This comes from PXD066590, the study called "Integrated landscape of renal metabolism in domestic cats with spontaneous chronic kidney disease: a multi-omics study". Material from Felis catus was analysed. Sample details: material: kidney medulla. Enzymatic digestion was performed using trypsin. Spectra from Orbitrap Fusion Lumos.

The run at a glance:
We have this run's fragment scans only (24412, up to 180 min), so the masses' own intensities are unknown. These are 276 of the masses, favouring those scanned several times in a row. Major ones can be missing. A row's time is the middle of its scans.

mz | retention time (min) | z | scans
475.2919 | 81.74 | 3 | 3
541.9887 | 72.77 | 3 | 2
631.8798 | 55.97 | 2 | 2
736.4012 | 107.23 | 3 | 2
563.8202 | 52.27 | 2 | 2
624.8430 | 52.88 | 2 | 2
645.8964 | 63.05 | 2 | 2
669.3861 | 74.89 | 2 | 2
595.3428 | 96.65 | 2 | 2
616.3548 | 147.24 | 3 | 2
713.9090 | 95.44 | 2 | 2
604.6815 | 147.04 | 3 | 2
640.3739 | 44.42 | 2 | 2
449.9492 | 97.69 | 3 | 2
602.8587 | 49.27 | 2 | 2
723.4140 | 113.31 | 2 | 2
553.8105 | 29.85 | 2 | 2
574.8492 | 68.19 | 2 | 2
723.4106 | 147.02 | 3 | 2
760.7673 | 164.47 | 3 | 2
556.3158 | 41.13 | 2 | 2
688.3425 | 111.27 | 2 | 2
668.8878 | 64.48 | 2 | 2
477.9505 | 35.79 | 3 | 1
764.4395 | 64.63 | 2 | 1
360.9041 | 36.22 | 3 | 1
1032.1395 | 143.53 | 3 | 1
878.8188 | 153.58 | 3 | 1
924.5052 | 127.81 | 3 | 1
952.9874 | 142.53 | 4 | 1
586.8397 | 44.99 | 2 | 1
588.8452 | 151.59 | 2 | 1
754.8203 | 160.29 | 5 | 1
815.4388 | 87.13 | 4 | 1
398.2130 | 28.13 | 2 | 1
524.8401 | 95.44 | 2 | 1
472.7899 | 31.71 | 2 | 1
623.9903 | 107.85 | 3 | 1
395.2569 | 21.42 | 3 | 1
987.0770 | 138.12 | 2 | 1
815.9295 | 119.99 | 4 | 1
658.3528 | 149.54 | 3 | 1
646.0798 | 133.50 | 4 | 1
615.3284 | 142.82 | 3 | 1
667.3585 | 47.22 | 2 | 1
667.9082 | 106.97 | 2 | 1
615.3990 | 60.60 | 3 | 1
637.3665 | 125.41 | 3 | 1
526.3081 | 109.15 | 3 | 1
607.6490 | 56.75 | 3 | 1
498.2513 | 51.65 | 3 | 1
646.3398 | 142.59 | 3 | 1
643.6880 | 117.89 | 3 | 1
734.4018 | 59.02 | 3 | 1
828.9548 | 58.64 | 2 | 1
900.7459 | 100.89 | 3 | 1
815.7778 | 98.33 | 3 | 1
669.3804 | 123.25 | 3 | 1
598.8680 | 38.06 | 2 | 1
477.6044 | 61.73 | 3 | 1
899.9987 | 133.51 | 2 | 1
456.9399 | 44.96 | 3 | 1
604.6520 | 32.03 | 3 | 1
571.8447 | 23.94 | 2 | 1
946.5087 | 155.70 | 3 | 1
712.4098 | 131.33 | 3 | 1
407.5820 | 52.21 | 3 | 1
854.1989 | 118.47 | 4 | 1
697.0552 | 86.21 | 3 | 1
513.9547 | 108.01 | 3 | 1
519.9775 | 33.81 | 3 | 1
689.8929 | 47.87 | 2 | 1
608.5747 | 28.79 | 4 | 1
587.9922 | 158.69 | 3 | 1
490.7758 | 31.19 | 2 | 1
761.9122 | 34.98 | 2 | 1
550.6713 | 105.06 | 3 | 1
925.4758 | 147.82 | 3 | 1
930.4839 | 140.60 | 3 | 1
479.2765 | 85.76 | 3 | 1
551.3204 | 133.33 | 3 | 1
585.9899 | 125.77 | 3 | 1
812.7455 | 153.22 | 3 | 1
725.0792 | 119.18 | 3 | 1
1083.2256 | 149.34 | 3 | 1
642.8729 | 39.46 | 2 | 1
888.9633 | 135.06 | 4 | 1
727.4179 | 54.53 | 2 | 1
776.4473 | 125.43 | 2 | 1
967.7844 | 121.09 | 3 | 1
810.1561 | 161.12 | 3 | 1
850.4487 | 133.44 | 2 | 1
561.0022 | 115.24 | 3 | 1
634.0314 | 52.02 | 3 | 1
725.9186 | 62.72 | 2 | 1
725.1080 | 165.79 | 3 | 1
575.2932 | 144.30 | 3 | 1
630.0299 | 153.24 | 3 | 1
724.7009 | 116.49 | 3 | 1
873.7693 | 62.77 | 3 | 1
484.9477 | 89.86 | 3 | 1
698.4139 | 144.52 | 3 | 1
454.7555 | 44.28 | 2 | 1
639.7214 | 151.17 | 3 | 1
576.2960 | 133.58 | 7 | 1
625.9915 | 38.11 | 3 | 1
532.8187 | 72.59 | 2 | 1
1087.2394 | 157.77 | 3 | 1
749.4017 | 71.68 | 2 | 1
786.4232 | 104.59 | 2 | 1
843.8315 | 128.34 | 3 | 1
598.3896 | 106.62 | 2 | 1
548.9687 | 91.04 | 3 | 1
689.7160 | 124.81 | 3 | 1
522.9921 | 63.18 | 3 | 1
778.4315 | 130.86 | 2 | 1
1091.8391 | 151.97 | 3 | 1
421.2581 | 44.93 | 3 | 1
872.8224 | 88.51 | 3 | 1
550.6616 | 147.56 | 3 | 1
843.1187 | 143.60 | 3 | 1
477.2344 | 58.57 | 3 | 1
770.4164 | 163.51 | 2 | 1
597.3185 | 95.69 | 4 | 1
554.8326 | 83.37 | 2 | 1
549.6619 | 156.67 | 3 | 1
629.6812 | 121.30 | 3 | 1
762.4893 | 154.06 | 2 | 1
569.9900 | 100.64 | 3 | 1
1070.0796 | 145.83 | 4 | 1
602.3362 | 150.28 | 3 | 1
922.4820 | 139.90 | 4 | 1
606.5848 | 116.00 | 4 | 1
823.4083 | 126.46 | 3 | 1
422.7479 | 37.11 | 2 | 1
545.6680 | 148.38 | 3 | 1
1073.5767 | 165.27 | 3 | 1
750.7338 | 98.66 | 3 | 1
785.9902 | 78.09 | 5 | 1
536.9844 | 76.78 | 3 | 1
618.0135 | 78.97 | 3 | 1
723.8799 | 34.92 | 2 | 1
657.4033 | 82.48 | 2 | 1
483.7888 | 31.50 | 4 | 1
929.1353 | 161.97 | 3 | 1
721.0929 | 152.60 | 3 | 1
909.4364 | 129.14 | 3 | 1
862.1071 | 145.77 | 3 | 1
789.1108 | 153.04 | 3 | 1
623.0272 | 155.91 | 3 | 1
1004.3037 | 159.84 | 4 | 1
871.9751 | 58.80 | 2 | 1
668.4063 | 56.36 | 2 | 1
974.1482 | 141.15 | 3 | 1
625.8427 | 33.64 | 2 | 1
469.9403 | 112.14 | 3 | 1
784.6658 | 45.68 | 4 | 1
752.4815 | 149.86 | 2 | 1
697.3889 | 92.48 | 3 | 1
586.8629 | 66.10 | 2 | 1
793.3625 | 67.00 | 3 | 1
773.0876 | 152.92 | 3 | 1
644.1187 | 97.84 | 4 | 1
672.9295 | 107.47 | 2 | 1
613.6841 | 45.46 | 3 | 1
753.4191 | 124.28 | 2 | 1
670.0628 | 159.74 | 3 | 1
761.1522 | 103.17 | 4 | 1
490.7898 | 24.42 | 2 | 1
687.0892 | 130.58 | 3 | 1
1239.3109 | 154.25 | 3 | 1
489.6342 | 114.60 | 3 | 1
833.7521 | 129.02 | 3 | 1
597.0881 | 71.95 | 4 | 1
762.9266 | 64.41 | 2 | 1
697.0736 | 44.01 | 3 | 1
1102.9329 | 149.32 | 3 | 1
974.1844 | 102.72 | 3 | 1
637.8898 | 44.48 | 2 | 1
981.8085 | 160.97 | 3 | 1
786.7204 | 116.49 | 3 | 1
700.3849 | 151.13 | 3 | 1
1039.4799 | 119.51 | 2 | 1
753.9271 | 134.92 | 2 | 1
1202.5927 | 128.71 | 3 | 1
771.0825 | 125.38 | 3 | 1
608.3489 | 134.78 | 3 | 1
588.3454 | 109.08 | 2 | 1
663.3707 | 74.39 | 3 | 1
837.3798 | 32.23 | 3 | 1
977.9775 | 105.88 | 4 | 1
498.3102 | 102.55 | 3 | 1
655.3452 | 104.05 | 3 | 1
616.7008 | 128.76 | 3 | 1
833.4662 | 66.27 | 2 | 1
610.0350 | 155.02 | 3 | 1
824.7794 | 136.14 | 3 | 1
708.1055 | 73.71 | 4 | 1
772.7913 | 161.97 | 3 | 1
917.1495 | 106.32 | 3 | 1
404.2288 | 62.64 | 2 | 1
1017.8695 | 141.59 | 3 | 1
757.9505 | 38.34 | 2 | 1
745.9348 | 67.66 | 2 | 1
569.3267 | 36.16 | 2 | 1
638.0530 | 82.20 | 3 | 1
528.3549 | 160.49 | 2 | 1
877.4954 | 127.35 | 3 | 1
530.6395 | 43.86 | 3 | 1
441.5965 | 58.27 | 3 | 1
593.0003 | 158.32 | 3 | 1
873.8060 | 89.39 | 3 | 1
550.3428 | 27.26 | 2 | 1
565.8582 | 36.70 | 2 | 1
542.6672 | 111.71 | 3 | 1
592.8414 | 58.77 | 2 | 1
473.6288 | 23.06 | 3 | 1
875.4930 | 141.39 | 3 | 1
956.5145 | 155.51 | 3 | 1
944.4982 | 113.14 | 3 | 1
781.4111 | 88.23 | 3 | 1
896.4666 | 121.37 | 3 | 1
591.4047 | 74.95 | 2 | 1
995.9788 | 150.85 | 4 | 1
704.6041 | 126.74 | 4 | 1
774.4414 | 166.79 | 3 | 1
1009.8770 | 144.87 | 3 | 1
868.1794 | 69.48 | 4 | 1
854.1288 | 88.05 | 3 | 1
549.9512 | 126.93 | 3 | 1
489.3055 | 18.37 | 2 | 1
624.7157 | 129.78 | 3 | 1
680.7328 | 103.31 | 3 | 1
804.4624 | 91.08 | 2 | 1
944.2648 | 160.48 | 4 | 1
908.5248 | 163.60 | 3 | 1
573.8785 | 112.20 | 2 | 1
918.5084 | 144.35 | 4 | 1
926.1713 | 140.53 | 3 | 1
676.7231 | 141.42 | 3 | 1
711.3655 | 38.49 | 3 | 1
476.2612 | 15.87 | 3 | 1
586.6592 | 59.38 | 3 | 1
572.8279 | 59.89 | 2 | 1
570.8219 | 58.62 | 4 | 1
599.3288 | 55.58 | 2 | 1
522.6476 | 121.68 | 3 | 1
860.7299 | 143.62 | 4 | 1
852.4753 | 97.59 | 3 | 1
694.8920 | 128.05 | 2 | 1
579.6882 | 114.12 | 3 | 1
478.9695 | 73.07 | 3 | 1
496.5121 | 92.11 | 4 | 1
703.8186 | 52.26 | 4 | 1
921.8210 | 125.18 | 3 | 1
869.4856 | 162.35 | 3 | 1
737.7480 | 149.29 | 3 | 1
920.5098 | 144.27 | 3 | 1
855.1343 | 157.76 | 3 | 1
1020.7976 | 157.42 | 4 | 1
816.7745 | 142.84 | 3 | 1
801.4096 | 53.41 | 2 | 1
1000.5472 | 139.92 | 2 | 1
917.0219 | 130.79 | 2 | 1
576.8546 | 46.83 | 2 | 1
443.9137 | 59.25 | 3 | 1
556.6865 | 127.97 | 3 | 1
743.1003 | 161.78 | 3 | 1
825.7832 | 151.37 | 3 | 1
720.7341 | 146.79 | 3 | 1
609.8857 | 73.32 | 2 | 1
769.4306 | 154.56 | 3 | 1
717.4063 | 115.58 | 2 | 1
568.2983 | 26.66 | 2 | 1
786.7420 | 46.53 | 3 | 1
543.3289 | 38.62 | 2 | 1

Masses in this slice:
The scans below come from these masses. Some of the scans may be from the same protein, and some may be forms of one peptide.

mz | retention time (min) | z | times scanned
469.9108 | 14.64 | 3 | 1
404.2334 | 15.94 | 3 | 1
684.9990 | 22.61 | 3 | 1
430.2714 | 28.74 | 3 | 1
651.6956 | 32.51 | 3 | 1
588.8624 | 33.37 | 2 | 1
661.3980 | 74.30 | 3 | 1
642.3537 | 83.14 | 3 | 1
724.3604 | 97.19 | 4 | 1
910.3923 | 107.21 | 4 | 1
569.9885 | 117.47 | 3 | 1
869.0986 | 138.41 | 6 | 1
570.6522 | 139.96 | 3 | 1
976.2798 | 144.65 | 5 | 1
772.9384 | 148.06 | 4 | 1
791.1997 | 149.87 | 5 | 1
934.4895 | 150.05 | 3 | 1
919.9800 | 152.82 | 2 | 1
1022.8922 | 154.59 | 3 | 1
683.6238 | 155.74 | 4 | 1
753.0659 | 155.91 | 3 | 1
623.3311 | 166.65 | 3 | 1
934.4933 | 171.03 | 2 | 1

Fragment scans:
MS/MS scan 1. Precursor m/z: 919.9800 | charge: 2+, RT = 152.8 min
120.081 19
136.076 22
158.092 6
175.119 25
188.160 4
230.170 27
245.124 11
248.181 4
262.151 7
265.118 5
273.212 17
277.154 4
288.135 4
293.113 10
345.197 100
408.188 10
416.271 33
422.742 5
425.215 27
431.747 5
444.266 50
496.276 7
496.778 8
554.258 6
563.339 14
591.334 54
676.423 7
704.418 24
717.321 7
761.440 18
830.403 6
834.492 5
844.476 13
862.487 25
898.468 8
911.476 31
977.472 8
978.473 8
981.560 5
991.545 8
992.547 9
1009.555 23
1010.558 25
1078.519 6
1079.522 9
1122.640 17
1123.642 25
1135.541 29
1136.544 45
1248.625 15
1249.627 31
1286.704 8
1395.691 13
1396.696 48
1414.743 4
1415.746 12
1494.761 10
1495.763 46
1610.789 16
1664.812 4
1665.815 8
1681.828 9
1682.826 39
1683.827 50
Best candidate: [+229.1629]-DVFLGTFLYEYSR
Probability: 0.99
Annotated peaks:
| m/z | ion |
|---|---|
| 120.081 | imm F |
| 136.076 | imm Y |
| 158.092 | y1-NH3 |
| 175.119 | y1 |
| 230.170 | cleaved tag |
| 245.124 | y2-NH3 |
| 262.151 | y2 |
| 265.118 | int(YE-CO) |
| 277.154 | int(LY) |
| 293.113 | int(YE) |
| 345.197 | b1 |
| 408.188 | y3-NH3 |
| 416.271 | a2 |
| 425.215 | y3 |
| 444.266 | b2 |
| 554.258 | y4 |
| 563.339 | a3 |
| 591.334 | b3 |
| 676.423 | a4 |
| 704.418 | b4 |
| 717.321 | y5 |
| 761.440 | b5 |
| 830.403 | y6 |
| 834.492 | a6 |
| 844.476 | b6-H2O |
| 862.487 | b6 |
| 977.472 | y7 |
| 978.473 | y7 iso1 |
| 981.560 | a7 |
| 991.545 | b7-H2O |
| 992.547 | b7-H2O iso1 |
| 1009.555 | b7 |
| 1010.558 | b7 iso1 |
| 1078.519 | y8 |
| 1122.640 | b8 |
| 1135.541 | y9 |
| 1248.625 | y10 |
| 1395.691 | y11 |
| 1414.743 | b10 |
| 1494.761 | y12 |

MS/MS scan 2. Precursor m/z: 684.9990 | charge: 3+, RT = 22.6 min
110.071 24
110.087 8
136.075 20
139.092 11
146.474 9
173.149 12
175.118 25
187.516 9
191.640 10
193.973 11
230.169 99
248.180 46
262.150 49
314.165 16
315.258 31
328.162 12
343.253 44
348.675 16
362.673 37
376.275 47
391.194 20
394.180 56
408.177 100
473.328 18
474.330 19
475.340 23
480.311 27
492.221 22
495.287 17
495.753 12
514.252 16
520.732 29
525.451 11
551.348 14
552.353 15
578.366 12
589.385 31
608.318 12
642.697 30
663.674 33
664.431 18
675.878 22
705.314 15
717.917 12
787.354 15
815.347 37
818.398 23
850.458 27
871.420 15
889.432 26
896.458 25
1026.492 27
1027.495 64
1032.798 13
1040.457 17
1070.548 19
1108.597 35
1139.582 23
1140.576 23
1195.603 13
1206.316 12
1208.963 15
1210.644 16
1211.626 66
Best candidate: [+229.1629]-QHC[+57.0215]C[+57.0215]PAGYTC[+57.0215]NVK[+229.1629]
Probability: 0.99
Annotated peaks:
| m/z | ion |
|---|---|
| 110.071 | imm H |
| 136.075 | imm Y |
| 230.169 | cleaved tag |
| 328.162 | b3 2+ |
| 376.275 | y1 |
| 408.177 | b4 2+ |
| 475.340 | y2 |
| 492.221 | b6 2+ |
| 495.287 | b2 |
| 520.732 | b7 2+ |
| 589.385 | y3 |
| 787.354 | a4 |
| 815.347 | b4 |
| 850.458 | y5 |
| 1040.457 | b7 |
| 1070.548 | y7 |

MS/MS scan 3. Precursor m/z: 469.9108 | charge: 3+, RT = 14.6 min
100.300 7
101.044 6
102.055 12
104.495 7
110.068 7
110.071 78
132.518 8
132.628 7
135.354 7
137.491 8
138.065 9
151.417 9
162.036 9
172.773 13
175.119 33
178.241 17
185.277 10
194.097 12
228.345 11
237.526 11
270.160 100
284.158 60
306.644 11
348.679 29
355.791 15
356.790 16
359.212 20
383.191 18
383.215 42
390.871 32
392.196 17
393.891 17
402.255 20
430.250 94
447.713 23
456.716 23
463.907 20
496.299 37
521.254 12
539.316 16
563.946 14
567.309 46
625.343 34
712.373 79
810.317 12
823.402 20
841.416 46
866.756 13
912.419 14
Best candidate: [+229.1629]-EAHQ[+0.9840]SEIAHR
Probability: 0.99
Annotated peaks:
| m/z | ion |
|---|---|
| 102.055 | imm E |
| 110.071 | imm H |
| 175.119 | y1 |
| 284.158 | b3 2+ |
| 348.679 | b4 2+ |
| 359.212 | b1 |
| 383.191 | b5-H2O 2+ |
| 383.215 | y3 |
| 392.196 | b5 2+ |
| 402.255 | a2 |
| 430.250 | b2 |
| 447.713 | b6-H2O 2+ |
| 456.716 | b6 2+ |
| 463.907 | precursor-H2O 3+ |
| 496.299 | y4 |
| 539.316 | a3 |
| 567.309 | b3 |
| 625.343 | y5 |
| 712.373 | y6 |
| 823.402 | y7-H2O |
| 841.416 | y7 |
| 912.419 | b6 |

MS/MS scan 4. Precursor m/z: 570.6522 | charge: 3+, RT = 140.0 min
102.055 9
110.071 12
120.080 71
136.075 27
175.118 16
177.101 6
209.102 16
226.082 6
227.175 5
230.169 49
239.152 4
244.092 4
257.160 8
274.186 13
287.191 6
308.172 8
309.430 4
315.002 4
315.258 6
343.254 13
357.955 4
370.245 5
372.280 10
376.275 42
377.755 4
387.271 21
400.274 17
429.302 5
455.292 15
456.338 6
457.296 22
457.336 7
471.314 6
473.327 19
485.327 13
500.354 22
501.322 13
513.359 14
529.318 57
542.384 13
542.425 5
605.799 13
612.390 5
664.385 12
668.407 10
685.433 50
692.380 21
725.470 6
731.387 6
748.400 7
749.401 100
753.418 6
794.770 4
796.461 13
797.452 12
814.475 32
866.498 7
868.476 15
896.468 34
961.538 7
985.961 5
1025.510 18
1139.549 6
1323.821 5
Best candidate: [+229.1629]-LGEYGFQ[+0.9840]NALLVR
Probability: 0.65
Competing matches: [+229.1629]-LGEYGFQ[+0.9840]NALIVR, 0.35
Annotated peaks (best match):
| m/z | ion |
|---|---|
| 102.055 | imm E |
| 120.080 | imm F |
| 136.075 | imm Y |
| 175.118 | y1 |
| 227.175 | int(LL) |
| 230.169 | cleaved tag |
| 244.092 | int(Q[+0.9840]N) |
| 257.160 | y2-NH3 |
| 274.186 | y2 |
| 315.258 | a1 |
| 343.254 | b1 |
| 370.245 | y3-NH3 |
| 372.280 | a2 |
| 387.271 | y3 |
| 400.274 | b2 |
| 500.354 | y4 |
| 501.322 | a3 |
| 529.318 | b3 |
| 664.385 | a4 |
| 668.407 | y6-NH3 |
| 685.433 | y6 |
| 692.380 | b4 |
| 731.387 | b5-H2O |
| 749.401 | b5 |
| 797.452 | y7-NH3 |
| 814.475 | y7 |
| 868.476 | a6 |
| 896.468 | b6 |
| 961.538 | y8 |
| 1025.510 | b7 |
| 1139.549 | b8 |

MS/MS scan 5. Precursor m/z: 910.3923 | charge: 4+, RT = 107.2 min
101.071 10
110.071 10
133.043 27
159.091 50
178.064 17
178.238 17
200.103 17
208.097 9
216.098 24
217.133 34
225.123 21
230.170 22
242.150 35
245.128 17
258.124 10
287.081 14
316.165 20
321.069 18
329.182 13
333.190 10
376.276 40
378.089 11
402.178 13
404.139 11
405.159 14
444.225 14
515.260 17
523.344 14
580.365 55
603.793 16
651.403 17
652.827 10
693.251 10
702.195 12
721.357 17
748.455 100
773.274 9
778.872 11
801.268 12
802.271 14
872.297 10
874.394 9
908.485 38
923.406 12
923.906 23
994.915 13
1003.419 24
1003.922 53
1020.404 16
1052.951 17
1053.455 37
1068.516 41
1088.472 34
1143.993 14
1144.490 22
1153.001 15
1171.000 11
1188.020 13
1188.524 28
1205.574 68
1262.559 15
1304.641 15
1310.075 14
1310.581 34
Best candidate: LQSGAWGC[+57.0215]C[+57.0215]PFAQAVC[+57.0215]C[+57.0215]EDHVHC[+57.0215]C[+57.0215]PAGFK[+229.1629]
Probability: 0.99
Annotated peaks:
| m/z | ion |
|---|---|
| 101.071 | imm Q |
| 110.071 | imm H |
| 133.043 | imm C(cam) |
| 159.091 | imm W |
| 200.103 | int(AQ) |
| 216.098 | int(QS) |
| 217.133 | int(PF-CO) |
| 225.123 | b2-NH3 |
| 230.170 | cleaved tag |
| 242.150 | b2 |
| 245.128 | int(PF) |
| 258.124 | int(AW) |
| 316.165 | int(PFA) |
| 321.069 | int(C[+57.0215]C[+57.0215]) |
| 329.182 | b3 |
| 376.276 | y1 |
| 378.089 | int(GC[+57.0215]C[+57.0215]) |
| 402.178 | int(SGAW) |
| 404.139 | int(WGC[+57.0215]) |
| 405.159 | int(C[+57.0215]PF) |
| 444.225 | int(PFAQ) |
| 515.260 | int(PFAQA) |
| 523.344 | y2 |
| 580.365 | y3 |
| 651.403 | y4 |
| 652.827 | y9 2+ |
| 721.357 | y10 2+ |
| 748.455 | y5 |
| 778.872 | y11 2+ |
| 908.485 | y6 |
| 923.406 | y13 2+ |
| 923.906 | y13 2+ iso1 |
| 994.915 | y14-NH3 2+ |
| 1003.419 | y14 2+ |
| 1003.922 | y14 2+ iso1 |
| 1020.404 | b9 |
| 1052.951 | y15 2+ |
| 1053.455 | y15 2+ iso1 |
| 1068.516 | y7 |
| 1088.472 | y16 2+ |
| 1143.993 | y17-NH3 2+ |
| 1144.490 | y17-NH3 2+ iso1 |
| 1188.020 | y18 2+ |
| 1188.524 | y18 2+ iso1 |
| 1205.574 | y8 |
| 1304.641 | y9 |
| 1310.075 | y20 2+ |
| 1310.581 | y20 2+ iso1 |

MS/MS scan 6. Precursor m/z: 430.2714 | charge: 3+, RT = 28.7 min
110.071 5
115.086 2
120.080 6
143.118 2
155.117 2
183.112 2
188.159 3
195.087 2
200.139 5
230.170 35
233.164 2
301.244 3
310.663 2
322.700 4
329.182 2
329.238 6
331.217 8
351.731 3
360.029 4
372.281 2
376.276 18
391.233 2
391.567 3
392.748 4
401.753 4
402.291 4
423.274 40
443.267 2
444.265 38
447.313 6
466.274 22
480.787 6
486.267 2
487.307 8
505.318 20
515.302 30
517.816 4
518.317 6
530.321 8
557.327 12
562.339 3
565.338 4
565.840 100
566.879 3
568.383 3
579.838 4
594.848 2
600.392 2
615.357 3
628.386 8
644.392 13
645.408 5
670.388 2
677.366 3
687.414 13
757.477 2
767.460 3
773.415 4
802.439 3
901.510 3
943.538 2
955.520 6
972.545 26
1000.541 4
Best candidate: [+229.1629]-VDALREK[+229.1629]
Probability: 0.99
Annotated peaks:
| m/z | ion |
|---|---|
| 230.170 | cleaved tag |
| 301.244 | a1 |
| 322.700 | y3-NH3 2+ |
| 329.238 | b1 |
| 331.217 | y3 2+ |
| 376.276 | y1 |
| 392.748 | b5 2+ |
| 423.274 | y5 2+ |
| 444.265 | b2 |
| 480.787 | y6 2+ |
| 487.307 | a3 |
| 505.318 | y2 |
| 515.302 | b3 |
| 600.392 | a4 |
| 628.386 | b4 |
| 644.392 | y3-NH3 |
| 757.477 | y4-NH3 |
| 767.460 | b5-NH3 |
| 943.538 | y6-NH3 |

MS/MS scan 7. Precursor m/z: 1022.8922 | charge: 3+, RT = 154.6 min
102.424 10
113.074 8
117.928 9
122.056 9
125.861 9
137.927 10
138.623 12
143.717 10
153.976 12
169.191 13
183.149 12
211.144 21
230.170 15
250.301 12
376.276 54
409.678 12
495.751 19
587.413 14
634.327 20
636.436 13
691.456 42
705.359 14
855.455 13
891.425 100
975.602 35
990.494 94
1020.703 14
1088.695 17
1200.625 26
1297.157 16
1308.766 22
Best candidate: [+229.1629]-MC[+57.0215]LAADVPLIESGTAGYLGQVTTIK[+229.1629]
Probability: 0.90
Annotated peaks:
| m/z | ion |
|---|---|
| 183.149 | int(PL-CO) |
| 211.144 | int(PL) |
| 230.170 | cleaved tag |
| 376.276 | y1 |
| 634.327 | b3 |
| 691.456 | y4 |
| 705.359 | b4 |
| 891.425 | b6 |
| 975.602 | y7 |
| 990.494 | b7 |
| 1088.695 | y8 |
| 1200.625 | b9 |
| 1308.766 | y10 |

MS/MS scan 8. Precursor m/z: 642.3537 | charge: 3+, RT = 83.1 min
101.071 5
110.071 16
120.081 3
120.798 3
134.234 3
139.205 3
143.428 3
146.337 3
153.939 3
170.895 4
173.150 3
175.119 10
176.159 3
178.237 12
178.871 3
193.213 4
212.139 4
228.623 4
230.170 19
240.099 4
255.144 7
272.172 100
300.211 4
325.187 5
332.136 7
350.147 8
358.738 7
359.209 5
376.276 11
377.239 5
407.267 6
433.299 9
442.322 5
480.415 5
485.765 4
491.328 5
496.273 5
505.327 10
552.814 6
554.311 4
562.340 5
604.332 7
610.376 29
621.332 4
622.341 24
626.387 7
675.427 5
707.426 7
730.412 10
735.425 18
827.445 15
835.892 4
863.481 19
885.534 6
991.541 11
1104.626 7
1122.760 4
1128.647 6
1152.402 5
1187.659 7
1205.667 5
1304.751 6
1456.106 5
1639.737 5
Best candidate: [+229.1629]-FTGSIQQLTVHPDPR
Probability: 0.99
Annotated peaks:
| m/z | ion |
|---|---|
| 101.071 | imm Q |
| 110.071 | imm H |
| 120.081 | imm F |
| 175.119 | y1 |
| 230.170 | cleaved tag |
| 255.144 | y2-NH3 |
| 272.172 | y2 |
| 350.147 | int(HPD) |
| 377.239 | b1 |
| 604.332 | b4-H2O |
| 622.341 | b4 |
| 707.426 | a5 |
| 735.425 | b5 |
| 827.445 | b13 2+ |
| 863.481 | b6 |
| 991.541 | b7 |
| 1104.626 | b8 |
| 1187.659 | b9-H2O |
| 1205.667 | b9 |
| 1304.751 | b10 |

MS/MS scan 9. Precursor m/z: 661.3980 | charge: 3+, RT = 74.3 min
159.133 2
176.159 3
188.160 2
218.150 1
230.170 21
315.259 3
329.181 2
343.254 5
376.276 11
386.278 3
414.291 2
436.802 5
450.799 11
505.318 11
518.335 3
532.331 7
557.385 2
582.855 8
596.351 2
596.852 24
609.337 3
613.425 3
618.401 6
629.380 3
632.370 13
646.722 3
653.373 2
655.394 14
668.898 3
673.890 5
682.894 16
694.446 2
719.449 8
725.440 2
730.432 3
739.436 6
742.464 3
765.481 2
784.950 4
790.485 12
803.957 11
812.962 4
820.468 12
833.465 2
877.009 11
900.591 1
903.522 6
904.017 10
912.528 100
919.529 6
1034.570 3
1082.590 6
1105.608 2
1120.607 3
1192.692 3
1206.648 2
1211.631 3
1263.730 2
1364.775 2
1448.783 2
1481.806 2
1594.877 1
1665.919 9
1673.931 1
Best candidate: [+229.1629]-LAK[+229.1629]EYEATLEK[+229.1629]
Probability: 0.99
Annotated peaks:
| m/z | ion |
|---|---|
| 230.170 | cleaved tag |
| 315.259 | a1 |
| 343.254 | b1 |
| 376.276 | y1 |
| 386.278 | b3 2+ |
| 414.291 | b2 |
| 450.799 | b4 2+ |
| 505.318 | y2 |
| 532.331 | b5 2+ |
| 596.852 | b6 2+ |
| 618.401 | y3 |
| 632.370 | b7 2+ |
| 655.394 | precursor-H2O 3+ |
| 673.890 | b8-H2O 2+ |
| 682.894 | b8 2+ |
| 719.449 | y4 |
| 730.432 | b9-H2O 2+ |
| 739.436 | b9 2+ |
| 784.950 | y9 2+ |
| 790.485 | y5 |
| 803.957 | b10 2+ |
| 820.468 | y10 2+ |
| 900.591 | b4 |
| 919.529 | y6 |
| 1082.590 | y7 |
| 1192.692 | b6 |
| 1211.631 | y8 |
| 1263.730 | b7 |
| 1364.775 | b8 |

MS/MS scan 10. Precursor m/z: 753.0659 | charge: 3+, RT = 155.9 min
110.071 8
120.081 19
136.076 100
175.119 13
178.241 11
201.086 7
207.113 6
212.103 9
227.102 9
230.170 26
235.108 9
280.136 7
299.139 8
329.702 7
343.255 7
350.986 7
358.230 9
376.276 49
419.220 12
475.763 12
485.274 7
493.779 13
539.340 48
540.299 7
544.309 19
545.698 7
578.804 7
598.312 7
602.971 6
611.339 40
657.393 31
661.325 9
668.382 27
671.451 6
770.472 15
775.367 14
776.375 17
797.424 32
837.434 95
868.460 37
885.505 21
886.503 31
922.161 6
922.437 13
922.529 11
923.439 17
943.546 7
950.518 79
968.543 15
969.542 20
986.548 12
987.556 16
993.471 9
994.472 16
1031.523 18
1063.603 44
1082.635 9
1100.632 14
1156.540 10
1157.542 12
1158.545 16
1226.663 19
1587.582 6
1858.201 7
Best candidate: [+229.1629]-FYAPELLYYAEEYK[+229.1629]
Probability: 0.99
Annotated peaks:
| m/z | ion |
|---|---|
| 120.081 | imm F |
| 136.076 | imm Y |
| 201.086 | int(AE) |
| 207.113 | int(YA-CO) |
| 227.102 | int(PE) |
| 230.170 | cleaved tag |
| 235.108 | int(YA) |
| 376.276 | y1 |
| 539.340 | y2 |
| 540.299 | b2 |
| 611.339 | b3 |
| 668.382 | y3 |
| 797.424 | y4 |
| 837.434 | b5 |
| 868.460 | y5 |
| 922.529 | a6 |
| 950.518 | b6 |
| 1031.523 | y6 |
| 1063.603 | b7 |
| 1226.663 | b8 |

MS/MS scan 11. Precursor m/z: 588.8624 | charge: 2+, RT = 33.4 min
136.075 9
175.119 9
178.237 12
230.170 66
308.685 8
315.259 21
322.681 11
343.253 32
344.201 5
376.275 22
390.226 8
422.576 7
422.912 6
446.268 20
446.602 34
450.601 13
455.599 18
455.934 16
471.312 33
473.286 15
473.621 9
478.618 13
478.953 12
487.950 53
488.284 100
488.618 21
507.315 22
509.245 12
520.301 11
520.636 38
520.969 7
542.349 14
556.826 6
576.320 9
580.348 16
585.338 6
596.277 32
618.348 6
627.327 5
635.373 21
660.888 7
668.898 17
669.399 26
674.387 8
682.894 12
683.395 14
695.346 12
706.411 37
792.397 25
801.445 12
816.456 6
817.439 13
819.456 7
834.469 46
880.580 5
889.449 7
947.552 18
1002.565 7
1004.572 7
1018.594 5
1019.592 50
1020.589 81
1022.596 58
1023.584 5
Best candidate: unknown
Seems to contain ions of: [+229.1629]-REEAPSLRPVPPPVSGGGYR [z=4] - y1 175.119, y5 509.245, y6 596.277, y7 695.346, y8 792.397, y9 889.449

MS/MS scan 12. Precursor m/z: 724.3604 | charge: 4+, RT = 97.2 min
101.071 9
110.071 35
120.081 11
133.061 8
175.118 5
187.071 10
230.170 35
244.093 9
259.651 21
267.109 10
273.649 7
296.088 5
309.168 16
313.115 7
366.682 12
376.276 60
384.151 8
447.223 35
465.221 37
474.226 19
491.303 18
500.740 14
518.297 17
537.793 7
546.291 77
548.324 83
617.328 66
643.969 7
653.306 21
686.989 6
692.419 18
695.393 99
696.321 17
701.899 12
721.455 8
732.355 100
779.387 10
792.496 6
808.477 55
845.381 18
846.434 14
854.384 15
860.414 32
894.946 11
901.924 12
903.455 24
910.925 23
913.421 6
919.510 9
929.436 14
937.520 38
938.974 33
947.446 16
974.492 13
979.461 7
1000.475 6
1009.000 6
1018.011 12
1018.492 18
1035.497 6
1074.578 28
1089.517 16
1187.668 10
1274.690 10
Best candidate: GC[+57.0215]VADQSAANC[+57.0215]EK[+229.1629]SLHELFGDK[+229.1629]
Probability: 0.90
Annotated peaks:
| m/z | ion |
|---|---|
| 101.071 | imm Q |
| 110.071 | imm H |
| 120.081 | imm F |
| 187.071 | int(AD) |
| 230.170 | cleaved tag |
| 244.093 | int(DQ) |
| 267.109 | int(HE) |
| 376.276 | y1 |
| 447.223 | int(ELFG) |
| 491.303 | y2 |
| 537.793 | y7 2+ |
| 548.324 | y3 |
| 653.306 | b16 3+ |
| 695.393 | y4 |
| 696.321 | b17 3+ |
| 808.477 | y5 |
| 845.381 | b14-H2O 2+ |
| 854.384 | b14 2+ |
| 901.924 | b15-H2O 2+ |
| 910.925 | b15 2+ |
| 919.510 | y6-H2O |
| 937.520 | y6 |
| 979.461 | b16 2+ |
| 1074.578 | y7 |
| 1187.668 | y8 |
| 1274.690 | y9 |

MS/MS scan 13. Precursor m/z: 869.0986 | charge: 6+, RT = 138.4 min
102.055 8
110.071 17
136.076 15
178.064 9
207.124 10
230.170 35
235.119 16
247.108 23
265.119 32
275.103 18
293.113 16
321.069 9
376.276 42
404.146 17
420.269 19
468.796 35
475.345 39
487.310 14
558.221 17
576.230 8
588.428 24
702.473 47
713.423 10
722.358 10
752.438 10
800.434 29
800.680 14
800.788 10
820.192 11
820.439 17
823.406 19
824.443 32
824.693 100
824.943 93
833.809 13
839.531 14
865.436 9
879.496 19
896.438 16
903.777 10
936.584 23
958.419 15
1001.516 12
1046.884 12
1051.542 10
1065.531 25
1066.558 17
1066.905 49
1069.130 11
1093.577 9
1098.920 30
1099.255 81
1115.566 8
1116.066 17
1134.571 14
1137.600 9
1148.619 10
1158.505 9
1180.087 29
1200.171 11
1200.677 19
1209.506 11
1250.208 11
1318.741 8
Best candidate: EYEATLEK[+229.1629]C[+57.0215]C[+57.0215]ATDDPPAC[+57.0215]YAHVFDEFK[+229.1629]PLVEEPHNLVK[+229.1629]
Probability: 0.90
Annotated peaks:
| m/z | ion |
|---|---|
| 102.055 | a1 |
| 110.071 | imm H |
| 136.076 | imm Y |
| 230.170 | cleaved tag |
| 265.119 | a2 |
| 275.103 | b2-H2O |
| 293.113 | b2 |
| 376.276 | y1 |
| 404.146 | b3-H2O |
| 420.269 | y5 2+ |
| 468.796 | y6 2+ |
| 475.345 | y2 |
| 576.230 | b5-H2O |
| 588.428 | y3 |
| 702.473 | y4 |
| 752.438 | y11 2+ |
| 839.531 | y5 |
| 936.584 | y6 |
| 958.419 | b14 2+ |
| 1069.130 | y14 2+ |
| 1098.920 | y24 3+ |
| 1099.255 | y24 3+ iso1 |
| 1200.171 | y16 2+ |
| 1200.677 | y16 2+ iso1 |

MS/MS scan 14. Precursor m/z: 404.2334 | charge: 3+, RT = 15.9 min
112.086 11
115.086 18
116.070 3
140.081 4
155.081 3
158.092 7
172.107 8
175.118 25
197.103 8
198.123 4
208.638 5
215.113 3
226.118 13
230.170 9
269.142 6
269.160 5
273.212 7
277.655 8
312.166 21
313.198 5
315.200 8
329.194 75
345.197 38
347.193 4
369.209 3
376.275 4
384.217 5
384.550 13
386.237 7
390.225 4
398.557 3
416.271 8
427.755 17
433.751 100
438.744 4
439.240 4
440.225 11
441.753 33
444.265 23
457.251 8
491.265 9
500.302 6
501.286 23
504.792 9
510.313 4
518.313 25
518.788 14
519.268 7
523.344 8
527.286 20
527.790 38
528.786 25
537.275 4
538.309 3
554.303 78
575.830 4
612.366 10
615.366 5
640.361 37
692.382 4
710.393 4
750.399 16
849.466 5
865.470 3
Best candidate: [+229.1629]-DVGRPQPGR
Probability: 0.99
Annotated peaks:
| m/z | ion |
|---|---|
| 112.086 | imm R-NH3 |
| 155.081 | int(PG) |
| 158.092 | y1-NH3 |
| 175.118 | y1 |
| 198.123 | int(PQ-CO) |
| 215.113 | y2-NH3 |
| 226.118 | int(PQ) |
| 230.170 | cleaved tag |
| 269.142 | y5-NH3 2+ |
| 277.655 | y5 2+ |
| 312.166 | y3-NH3 |
| 313.198 | int(VGR) |
| 329.194 | y3 |
| 345.197 | b1 |
| 347.193 | y6-NH3 2+ |
| 369.209 | b5-NH3 2+ |
| 384.217 | y7 2+ |
| 398.557 | precursor-NH3 3+ |
| 416.271 | a2 |
| 433.751 | y8 2+ |
| 439.240 | y4-H2O |
| 440.225 | y4-NH3 |
| 441.753 | b6 2+ |
| 444.265 | b2 |
| 457.251 | y4 |
| 501.286 | b3 |
| 518.788 | b8 2+ |
| 537.275 | y5-NH3 |
| 554.303 | y5 |
| 640.361 | b4-NH3 |
| 750.399 | y7-NH3 |
| 849.466 | y8-NH3 |
| 865.470 | b6-NH3 |

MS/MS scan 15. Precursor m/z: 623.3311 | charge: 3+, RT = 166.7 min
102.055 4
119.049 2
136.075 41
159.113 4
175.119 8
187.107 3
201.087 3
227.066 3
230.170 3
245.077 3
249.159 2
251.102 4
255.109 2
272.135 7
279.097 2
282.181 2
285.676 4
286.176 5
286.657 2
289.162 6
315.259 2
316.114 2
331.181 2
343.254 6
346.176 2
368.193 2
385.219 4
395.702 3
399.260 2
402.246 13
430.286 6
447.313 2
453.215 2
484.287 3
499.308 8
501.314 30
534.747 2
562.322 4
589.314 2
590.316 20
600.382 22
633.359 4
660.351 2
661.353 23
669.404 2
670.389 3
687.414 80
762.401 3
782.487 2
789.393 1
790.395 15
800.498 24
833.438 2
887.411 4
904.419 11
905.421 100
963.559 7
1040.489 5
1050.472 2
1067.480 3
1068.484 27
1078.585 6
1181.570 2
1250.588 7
Best candidate: [+229.1629]-LSC[+57.0215]AEDYLSVVLNR
Probability: 0.99
Annotated peaks:
| m/z | ion |
|---|---|
| 102.055 | imm E |
| 136.075 | imm Y |
| 159.113 | int(SV-CO) |
| 175.119 | y1 |
| 187.107 | int(SV) |
| 201.087 | int(AE) |
| 227.066 | int(ED-H2O) |
| 230.170 | cleaved tag |
| 245.077 | int(ED) |
| 251.102 | int(DY-CO) |
| 272.135 | y2-NH3 |
| 279.097 | int(DY) |
| 286.176 | int(SVV) |
| 289.162 | y2 |
| 315.259 | a1 |
| 316.114 | int(AED) |
| 343.254 | b1 |
| 385.219 | y3-NH3 |
| 399.260 | int(LSVV) |
| 402.246 | y3 |
| 430.286 | b2 |
| 484.287 | y4-NH3 |
| 501.314 | y4 |
| 562.322 | a3 |
| 590.316 | b3 |
| 600.382 | y5 |
| 633.359 | a4 |
| 661.353 | b4 |
| 669.404 | y6-H2O |
| 670.389 | y6-NH3 |
| 687.414 | y6 |
| 762.401 | a5 |
| 782.487 | y7-H2O |
| 790.395 | b5 |
| 800.498 | y7 |
| 887.411 | b6-H2O |
| 905.421 | b6 |
| 963.559 | y8 |
| 1040.489 | a7 |
| 1050.472 | b7-H2O |
| 1068.484 | b7 |
| 1078.585 | y9 |
| 1181.570 | b8 |
| 1250.588 | b9-H2O |

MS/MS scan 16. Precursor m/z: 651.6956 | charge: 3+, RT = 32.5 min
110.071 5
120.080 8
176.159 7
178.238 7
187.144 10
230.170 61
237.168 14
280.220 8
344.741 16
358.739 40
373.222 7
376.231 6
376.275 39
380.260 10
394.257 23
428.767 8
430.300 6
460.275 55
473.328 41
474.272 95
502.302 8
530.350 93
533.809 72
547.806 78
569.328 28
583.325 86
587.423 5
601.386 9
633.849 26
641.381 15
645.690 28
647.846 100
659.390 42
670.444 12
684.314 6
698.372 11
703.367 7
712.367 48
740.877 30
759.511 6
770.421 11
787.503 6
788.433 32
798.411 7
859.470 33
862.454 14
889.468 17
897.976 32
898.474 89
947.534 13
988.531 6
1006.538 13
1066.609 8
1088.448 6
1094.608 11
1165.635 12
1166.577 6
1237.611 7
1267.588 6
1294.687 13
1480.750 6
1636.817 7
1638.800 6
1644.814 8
Best candidate: [+229.1629]-K[+229.1629]EAC[+57.0215]FAEEGPK[+229.1629]
Probability: 0.99
Annotated peaks:
| m/z | ion |
|---|---|
| 120.080 | imm F |
| 230.170 | cleaved tag |
| 237.168 | y2 2+ |
| 358.739 | b2 2+ |
| 376.275 | y1 |
| 394.257 | b3 2+ |
| 473.328 | y2 |
| 474.272 | b4 2+ |
| 530.350 | y3 |
| 547.806 | b5 2+ |
| 583.325 | b6 2+ |
| 587.423 | b1 |
| 641.381 | y4-H2O |
| 645.690 | precursor-H2O 3+ |
| 647.846 | b7 2+ |
| 659.390 | y4 |
| 703.367 | b8-H2O 2+ |
| 712.367 | b8 2+ |
| 740.877 | b9 2+ |
| 759.511 | a3 |
| 770.421 | y5-H2O |
| 787.503 | b3 |
| 788.433 | y5 |
| 859.470 | y6 |
| 947.534 | b4 |
| 988.531 | y7-H2O |
| 1006.538 | y7 |
| 1066.609 | a5 |
| 1094.608 | b5 |
| 1165.635 | b6 |
| 1166.577 | y8 |
| 1237.611 | y9 |
| 1294.687 | b7 |
| 1480.750 | b9 |

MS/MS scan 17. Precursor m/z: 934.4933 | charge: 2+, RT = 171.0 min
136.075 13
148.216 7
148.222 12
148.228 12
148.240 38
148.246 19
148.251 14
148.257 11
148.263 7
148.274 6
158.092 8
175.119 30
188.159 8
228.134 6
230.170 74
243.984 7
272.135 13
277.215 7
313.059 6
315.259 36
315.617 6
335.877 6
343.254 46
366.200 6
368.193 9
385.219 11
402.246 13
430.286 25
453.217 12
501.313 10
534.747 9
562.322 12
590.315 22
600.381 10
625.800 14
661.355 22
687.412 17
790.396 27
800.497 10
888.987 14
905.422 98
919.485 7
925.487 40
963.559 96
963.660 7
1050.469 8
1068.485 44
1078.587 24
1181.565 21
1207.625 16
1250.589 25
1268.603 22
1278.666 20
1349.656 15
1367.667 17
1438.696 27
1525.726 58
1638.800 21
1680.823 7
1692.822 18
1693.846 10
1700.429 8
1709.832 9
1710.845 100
The same neutral mass as scan 15, at another charge, but 4 min later. Recurring here: scan 15's y1, y3, y4, y5, y6, y7, y8 and y9.
Best candidate: [+229.1629]-LSC[+57.0215]AEDYLSVVLNR
Probability: 0.99
Annotated peaks:
| m/z | ion |
|---|---|
| 136.075 | imm Y |
| 158.092 | y1-NH3 |
| 175.119 | y1 |
| 228.134 | int(LN) |
| 230.170 | cleaved tag |
| 272.135 | y2-NH3 |
| 315.259 | a1 |
| 343.254 | b1 |
| 385.219 | y3-NH3 |
| 402.246 | y3 |
| 430.286 | b2 |
| 501.313 | y4 |
| 562.322 | a3 |
| 590.315 | b3 |
| 600.381 | y5 |
| 661.355 | b4 |
| 687.412 | y6 |
| 790.396 | b5 |
| 800.497 | y7 |
| 905.422 | b6 |
| 925.487 | precursor-H2O 2+ |
| 963.559 | y8 |
| 1050.469 | b7-H2O |
| 1068.485 | b7 |
| 1078.587 | y9 |
| 1181.565 | b8 |
| 1207.625 | y10 |
| 1250.589 | b9-H2O |
| 1268.603 | b9 |
| 1278.666 | y11 |
| 1349.656 | b10-H2O |
| 1367.667 | b10 |
| 1438.696 | y12 |
| 1525.726 | y13 |

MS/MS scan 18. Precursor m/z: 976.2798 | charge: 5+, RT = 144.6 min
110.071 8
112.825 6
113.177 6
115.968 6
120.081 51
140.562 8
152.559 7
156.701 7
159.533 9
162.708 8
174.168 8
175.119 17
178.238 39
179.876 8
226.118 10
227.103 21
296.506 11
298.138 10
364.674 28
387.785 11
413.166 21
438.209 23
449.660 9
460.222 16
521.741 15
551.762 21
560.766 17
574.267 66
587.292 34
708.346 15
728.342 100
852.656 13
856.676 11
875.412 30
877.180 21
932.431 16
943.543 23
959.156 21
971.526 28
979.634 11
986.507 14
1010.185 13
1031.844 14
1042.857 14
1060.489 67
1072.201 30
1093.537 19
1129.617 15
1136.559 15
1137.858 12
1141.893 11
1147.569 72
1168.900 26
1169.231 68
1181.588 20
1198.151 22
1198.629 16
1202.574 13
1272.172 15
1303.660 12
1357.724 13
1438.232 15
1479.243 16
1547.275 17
Best candidate: [+229.1629]-DDNPGFGQLVTPEADAM[+15.9949]C[+57.0215]TAFHENEQRFLGK[+229.1629]YLYEIAR
Probability: 0.90
Annotated peaks:
| m/z | ion |
|---|---|
| 110.071 | imm H |
| 120.081 | imm F |
| 175.119 | y1 |
| 298.138 | int(PEA) |
| 413.166 | int(PEAD) |
| 460.222 | b2 |
| 574.267 | b3 |
| 728.342 | b5 |
| 875.412 | b6 |
| 932.431 | b7 |
| 943.543 | y13 2+ |
| 1060.489 | b8 |
| 1093.537 | y25 3+ |
| 1129.617 | y16 2+ |
| 1136.559 | y26 3+ |
| 1168.900 | y27 3+ |
| 1169.231 | y27 3+ iso1 |
| 1198.151 | y17 2+ |
| 1202.574 | y28 3+ |
| 1357.724 | y20 2+ |

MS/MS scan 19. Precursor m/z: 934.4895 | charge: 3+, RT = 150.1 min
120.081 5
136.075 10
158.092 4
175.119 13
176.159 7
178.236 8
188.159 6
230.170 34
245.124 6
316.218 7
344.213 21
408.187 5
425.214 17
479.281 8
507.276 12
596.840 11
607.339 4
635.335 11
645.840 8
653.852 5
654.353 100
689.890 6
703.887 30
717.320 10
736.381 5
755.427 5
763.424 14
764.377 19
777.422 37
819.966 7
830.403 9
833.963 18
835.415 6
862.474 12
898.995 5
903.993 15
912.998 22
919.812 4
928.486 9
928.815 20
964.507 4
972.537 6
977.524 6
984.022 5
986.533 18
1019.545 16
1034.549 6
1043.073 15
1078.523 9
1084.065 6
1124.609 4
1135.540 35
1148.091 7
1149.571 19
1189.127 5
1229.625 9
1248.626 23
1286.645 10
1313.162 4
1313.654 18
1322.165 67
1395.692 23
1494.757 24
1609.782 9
Compared with scan 1, the neutral mass is about 962.50 Da heavier. Recurring here: that scan's y3, y5, y6, y8, y9, y10, y11 and y12.
Best candidate: [+229.1629]-NYQEAK[+229.1629]DVFLGTFLYEYSR
Probability: 0.99
Annotated peaks:
| m/z | ion |
|---|---|
| 120.081 | imm F |
| 136.075 | imm Y |
| 158.092 | y1-NH3 |
| 175.119 | y1 |
| 230.170 | cleaved tag |
| 245.124 | y2-NH3 |
| 316.218 | a1 |
| 344.213 | b1 |
| 408.187 | y3-NH3 |
| 425.214 | y3 |
| 479.281 | a2 |
| 507.276 | b2 |
| 596.840 | b6 2+ |
| 607.339 | a3 |
| 635.335 | b3 |
| 645.840 | b7-NH3 2+ |
| 654.353 | b7 2+ |
| 703.887 | b8 2+ |
| 717.320 | y5 |
| 736.381 | a4 |
| 764.377 | b4 |
| 777.422 | b9 2+ |
| 830.403 | y6 |
| 833.963 | b10 2+ |
| 835.415 | b5 |
| 862.474 | b11 2+ |
| 903.993 | b12-H2O 2+ |
| 912.998 | b12 2+ |
| 928.486 | precursor-H2O 3+ |
| 928.815 | precursor-NH3 3+ |
| 977.524 | b13-H2O 2+ |
| 984.022 | y14 2+ |
| 986.533 | b13 2+ |
| 1019.545 | y15 2+ |
| 1043.073 | b14 2+ |
| 1078.523 | y8 |
| 1084.065 | y16 2+ |
| 1124.609 | b15 2+ |
| 1135.540 | y9 |
| 1148.091 | y17 2+ |
| 1189.127 | b16 2+ |
| 1229.625 | y18 2+ |
| 1248.626 | y10 |
| 1395.692 | y11 |
| 1494.757 | y12 |
| 1609.782 | y13 |

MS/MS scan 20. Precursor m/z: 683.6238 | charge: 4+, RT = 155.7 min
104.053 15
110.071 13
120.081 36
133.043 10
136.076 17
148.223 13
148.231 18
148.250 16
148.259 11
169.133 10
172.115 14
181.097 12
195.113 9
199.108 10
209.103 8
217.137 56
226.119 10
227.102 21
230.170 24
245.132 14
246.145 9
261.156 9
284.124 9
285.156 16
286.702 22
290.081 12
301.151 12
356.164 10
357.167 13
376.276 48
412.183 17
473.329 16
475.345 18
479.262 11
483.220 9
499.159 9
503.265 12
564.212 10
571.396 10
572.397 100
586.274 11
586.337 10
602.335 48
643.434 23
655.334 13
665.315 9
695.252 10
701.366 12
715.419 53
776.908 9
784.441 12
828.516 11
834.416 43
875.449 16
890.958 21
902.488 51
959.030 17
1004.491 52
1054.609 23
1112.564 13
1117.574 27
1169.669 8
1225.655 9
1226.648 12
Best candidate: [+229.1629]-DGTVLC[+57.0215]ELINGLYPEGQAPVK[+229.1629]
Probability: 0.99
Annotated peaks:
| m/z | ion |
|---|---|
| 133.043 | imm C(cam) |
| 136.076 | imm Y |
| 230.170 | cleaved tag |
| 284.124 | int(PEG) |
| 285.156 | int(ING) |
| 286.702 | y3 2+ |
| 376.276 | y1 |
| 412.183 | int(PEGQ) |
| 475.345 | y2 |
| 483.220 | int(PEGQA) |
| 503.265 | b3 |
| 572.397 | y3 |
| 602.335 | b4 |
| 643.434 | y4 |
| 715.419 | b5 |
| 828.516 | y6 |
| 875.449 | b6 |
| 1004.491 | b7 |
| 1054.609 | y8 |
| 1117.574 | b8 |

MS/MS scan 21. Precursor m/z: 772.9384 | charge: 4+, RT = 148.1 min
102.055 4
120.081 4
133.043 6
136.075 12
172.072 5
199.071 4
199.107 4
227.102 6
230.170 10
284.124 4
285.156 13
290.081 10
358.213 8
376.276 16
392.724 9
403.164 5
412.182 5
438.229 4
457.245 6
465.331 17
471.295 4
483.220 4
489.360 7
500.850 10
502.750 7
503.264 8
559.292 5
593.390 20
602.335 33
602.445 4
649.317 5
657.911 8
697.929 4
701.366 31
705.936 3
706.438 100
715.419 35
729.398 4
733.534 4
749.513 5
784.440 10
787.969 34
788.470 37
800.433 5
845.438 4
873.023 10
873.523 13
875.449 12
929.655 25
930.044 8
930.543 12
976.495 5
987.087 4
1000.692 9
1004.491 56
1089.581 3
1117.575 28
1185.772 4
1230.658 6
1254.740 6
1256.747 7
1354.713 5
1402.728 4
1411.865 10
Against scan 20, the neutral mass is about 357.26 Da heavier. Recurring here: that scan's b3, b4, b5, b6, b7, b8 and y1. Moved by the same mass, divided by the ion's charge: that scan's y3 to 929.655 (y4 here), y3 2+ to 465.331 (y4 2+ here), y4 to 1000.692 (y5 here), y6 to 1185.772 (y7 here), y8 to 1411.865 (y9 here).
Best candidate: [+229.1629]-DGTVLC[+57.0215]ELINGLYPEGQAPVK[+229.1629]K[+229.1629]
Probability: 0.99
Annotated peaks:
| m/z | ion |
|---|---|
| 102.055 | imm E |
| 133.043 | imm C(cam) |
| 136.075 | imm Y |
| 172.072 | int(NG) |
| 199.107 | int(PE-CO) |
| 227.102 | int(PE) |
| 230.170 | cleaved tag |
| 284.124 | int(PEG) |
| 285.156 | int(ING) |
| 290.081 | int(C[+57.0215]E) |
| 376.276 | y1 |
| 403.164 | int(LC[+57.0215]E) |
| 412.182 | int(PEGQ) |
| 465.331 | y4 2+ |
| 471.295 | y9 3+ |
| 483.220 | int(PEGQA) |
| 500.850 | y5 2+ |
| 503.264 | b3 |
| 593.390 | y7 2+ |
| 602.335 | b4 |
| 657.911 | y8 2+ |
| 697.929 | y9-NH3 2+ |
| 706.438 | y9 2+ |
| 715.419 | b5 |
| 733.534 | y2 |
| 787.969 | y10 2+ |
| 788.470 | y10 2+ iso1 |
| 873.023 | y12 2+ |
| 873.523 | y12 2+ iso1 |
| 875.449 | b6 |
| 929.655 | y4 |
| 930.044 | y13 2+ |
| 930.543 | y13 2+ iso1 |
| 976.495 | a7 |
| 1000.692 | y5 |
| 1004.491 | b7 |
| 1089.581 | a8 |
| 1117.575 | b8 |
| 1185.772 | y7 |
| 1230.658 | b9 |
| 1411.865 | y9 |

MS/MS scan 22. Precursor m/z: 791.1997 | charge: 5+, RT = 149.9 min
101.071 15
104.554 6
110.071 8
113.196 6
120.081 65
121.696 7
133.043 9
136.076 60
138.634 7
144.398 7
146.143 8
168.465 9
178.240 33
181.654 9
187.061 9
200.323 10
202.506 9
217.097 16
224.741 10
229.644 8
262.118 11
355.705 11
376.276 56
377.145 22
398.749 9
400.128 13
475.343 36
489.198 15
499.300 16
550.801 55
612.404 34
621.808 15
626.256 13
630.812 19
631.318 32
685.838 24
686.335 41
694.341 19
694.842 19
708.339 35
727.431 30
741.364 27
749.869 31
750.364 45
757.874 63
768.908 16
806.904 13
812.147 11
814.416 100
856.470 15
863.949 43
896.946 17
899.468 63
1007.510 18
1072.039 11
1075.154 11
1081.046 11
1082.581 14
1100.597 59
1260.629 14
Best candidate: FNDLGEEHFRGLVLVAFSQYLQQC[+57.0215]PFEDHVK[+229.1629]
Probability: 0.99
Annotated peaks:
| m/z | ion |
|---|---|
| 101.071 | imm Q |
| 110.071 | imm H |
| 120.081 | imm F |
| 133.043 | imm C(cam) |
| 136.076 | imm Y |
| 262.118 | b2 |
| 355.705 | y4-NH3 2+ |
| 376.276 | y1 |
| 377.145 | b3 |
| 475.343 | y2 |
| 489.198 | int(PFED) |
| 550.801 | y7 2+ |
| 612.404 | y3 |
| 621.808 | y8-H2O 2+ |
| 626.256 | int(PFEDH) |
| 630.812 | y8 2+ |
| 685.838 | y9-H2O 2+ |
| 686.335 | y9-NH3 2+ |
| 694.842 | y9 2+ |
| 708.339 | b12 2+ |
| 727.431 | y4 |
| 749.869 | y10-H2O 2+ |
| 750.364 | y10-NH3 2+ |
| 757.874 | b13 2+ |
| 806.904 | y11-NH3 2+ |
| 814.416 | b14 2+ |
| 856.470 | y5 |
| 863.949 | b15 2+ |
| 896.946 | y12 2+ |
| 899.468 | b16 2+ |
| 1007.510 | b18-H2O 2+ |
| 1072.039 | b19-NH3 2+ |
| 1082.581 | y7-H2O |
| 1100.597 | y7 |
| 1260.629 | y8 |

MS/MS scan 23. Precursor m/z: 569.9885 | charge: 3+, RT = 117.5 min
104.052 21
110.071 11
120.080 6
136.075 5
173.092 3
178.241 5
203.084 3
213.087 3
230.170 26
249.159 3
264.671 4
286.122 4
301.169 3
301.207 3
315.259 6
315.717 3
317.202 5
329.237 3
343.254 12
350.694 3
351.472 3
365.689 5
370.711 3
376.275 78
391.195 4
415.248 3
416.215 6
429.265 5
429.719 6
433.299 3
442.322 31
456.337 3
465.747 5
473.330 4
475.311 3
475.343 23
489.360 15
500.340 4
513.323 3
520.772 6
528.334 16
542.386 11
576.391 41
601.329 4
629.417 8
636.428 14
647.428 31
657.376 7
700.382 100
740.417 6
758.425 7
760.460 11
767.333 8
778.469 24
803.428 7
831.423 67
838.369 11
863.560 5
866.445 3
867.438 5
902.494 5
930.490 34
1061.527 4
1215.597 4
Best candidate: [+229.1629]-AAGVGDMVMATVK[+229.1629]
Probability: 0.99
Annotated peaks:
| m/z | ion |
|---|---|
| 104.052 | imm M |
| 173.092 | int(AT) |
| 203.084 | int(MA) |
| 230.170 | cleaved tag |
| 301.207 | b1 |
| 376.275 | y1 |
| 429.265 | b3 |
| 475.343 | y2 |
| 500.340 | a4 |
| 528.334 | b4 |
| 576.391 | y3 |
| 629.417 | y4-H2O |
| 647.428 | y4 |
| 700.382 | b6 |
| 760.460 | y5-H2O |
| 778.469 | y5 |
| 803.428 | a7 |
| 831.423 | b7 |
| 902.494 | a8 |
| 930.490 | b8 |
| 1061.527 | b9 |
| 1215.597 | b11-H2O |

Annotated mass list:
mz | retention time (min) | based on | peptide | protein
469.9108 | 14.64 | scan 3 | [+229.1629]-EAHQ[+0.9840]SEIAHR | ALB
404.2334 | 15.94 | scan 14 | [+229.1629]-DVGRPQPGR | TAGLN2
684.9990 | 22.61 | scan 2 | [+229.1629]-QHC[+57.0215]C[+57.0215]PAGYTC[+57.0215]NVK[+229.1629] | GRN
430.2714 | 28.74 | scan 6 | [+229.1629]-VDALREK[+229.1629] | ALB
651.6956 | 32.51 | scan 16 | [+229.1629]-K[+229.1629]EAC[+57.0215]FAEEGPK[+229.1629] | ALB
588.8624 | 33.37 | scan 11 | no label | -
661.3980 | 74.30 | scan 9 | [+229.1629]-LAK[+229.1629]EYEATLEK[+229.1629] | ALB
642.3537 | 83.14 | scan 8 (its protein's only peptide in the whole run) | [+229.1629]-FTGSIQQLTVHPDPR | COL15A1 (rests on one peptide)
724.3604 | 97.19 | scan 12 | GC[+57.0215]VADQSAANC[+57.0215]EK[+229.1629]SLHELFGDK[+229.1629] | a variant or close relative of ALB
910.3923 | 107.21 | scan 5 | LQSGAWGC[+57.0215]C[+57.0215]PFAQAVC[+57.0215]C[+57.0215]EDHVHC[+57.0215]C[+57.0215]PAGFK[+229.1629] | GRN
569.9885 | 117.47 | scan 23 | [+229.1629]-AAGVGDMVMATVK[+229.1629] | RPL23
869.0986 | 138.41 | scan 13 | EYEATLEK[+229.1629]C[+57.0215]C[+57.0215]ATDDPPAC[+57.0215]YAHVFDEFK[+229.1629]PLVEEPHNLVK[+229.1629] | ALB
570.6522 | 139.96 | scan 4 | [+229.1629]-LGEYGFQ[+0.9840]NALLVR (I or L uncertain) | ALB
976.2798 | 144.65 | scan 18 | [+229.1629]-DDNPGFGQLVTPEADAM[+15.9949]C[+57.0215]TAFHENEQRFLGK[+229.1629]YLYEIAR | ALB
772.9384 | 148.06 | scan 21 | [+229.1629]-DGTVLC[+57.0215]ELINGLYPEGQAPVK[+229.1629]K[+229.1629] | TAGLN2
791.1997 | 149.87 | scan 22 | FNDLGEEHFRGLVLVAFSQYLQQC[+57.0215]PFEDHVK[+229.1629] | ALB
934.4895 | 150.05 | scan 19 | [+229.1629]-NYQEAK[+229.1629]DVFLGTFLYEYSR | ALB
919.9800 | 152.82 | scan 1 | [+229.1629]-DVFLGTFLYEYSR | ALB
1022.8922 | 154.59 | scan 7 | [+229.1629]-MC[+57.0215]LAADVPLIESGTAGYLGQVTTIK[+229.1629] | UBA2
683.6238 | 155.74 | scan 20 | [+229.1629]-DGTVLC[+57.0215]ELINGLYPEGQAPVK[+229.1629] | TAGLN2
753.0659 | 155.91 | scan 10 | [+229.1629]-FYAPELLYYAEEYK[+229.1629] | ALB
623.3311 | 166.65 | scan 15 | [+229.1629]-LSC[+57.0215]AEDYLSVVLNR | ALB
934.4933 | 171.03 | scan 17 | [+229.1629]-LSC[+57.0215]AEDYLSVVLNR | ALB

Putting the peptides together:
- Scans 1, 3, 4, 6, 9, 10, 12, 13, 15, 16, 17, 18, 19 and 22: 13 peptides of Albumin (ALB, P49064) or of its close relatives.
- Scans 2 and 5: 2 peptides of G-protein coupled receptors family 2 profile 1 domain-containing protein (GRN, A0ABI7ZKN1). These scans cover residues 373-401 and 553-565 of its 667 residues.
- Scans 14, 20 and 21: 3 peptides of Transgelin (TAGLN2, A0ABI7XMM5). These scans cover residues 109-117 and 126-147 of its 267 residues.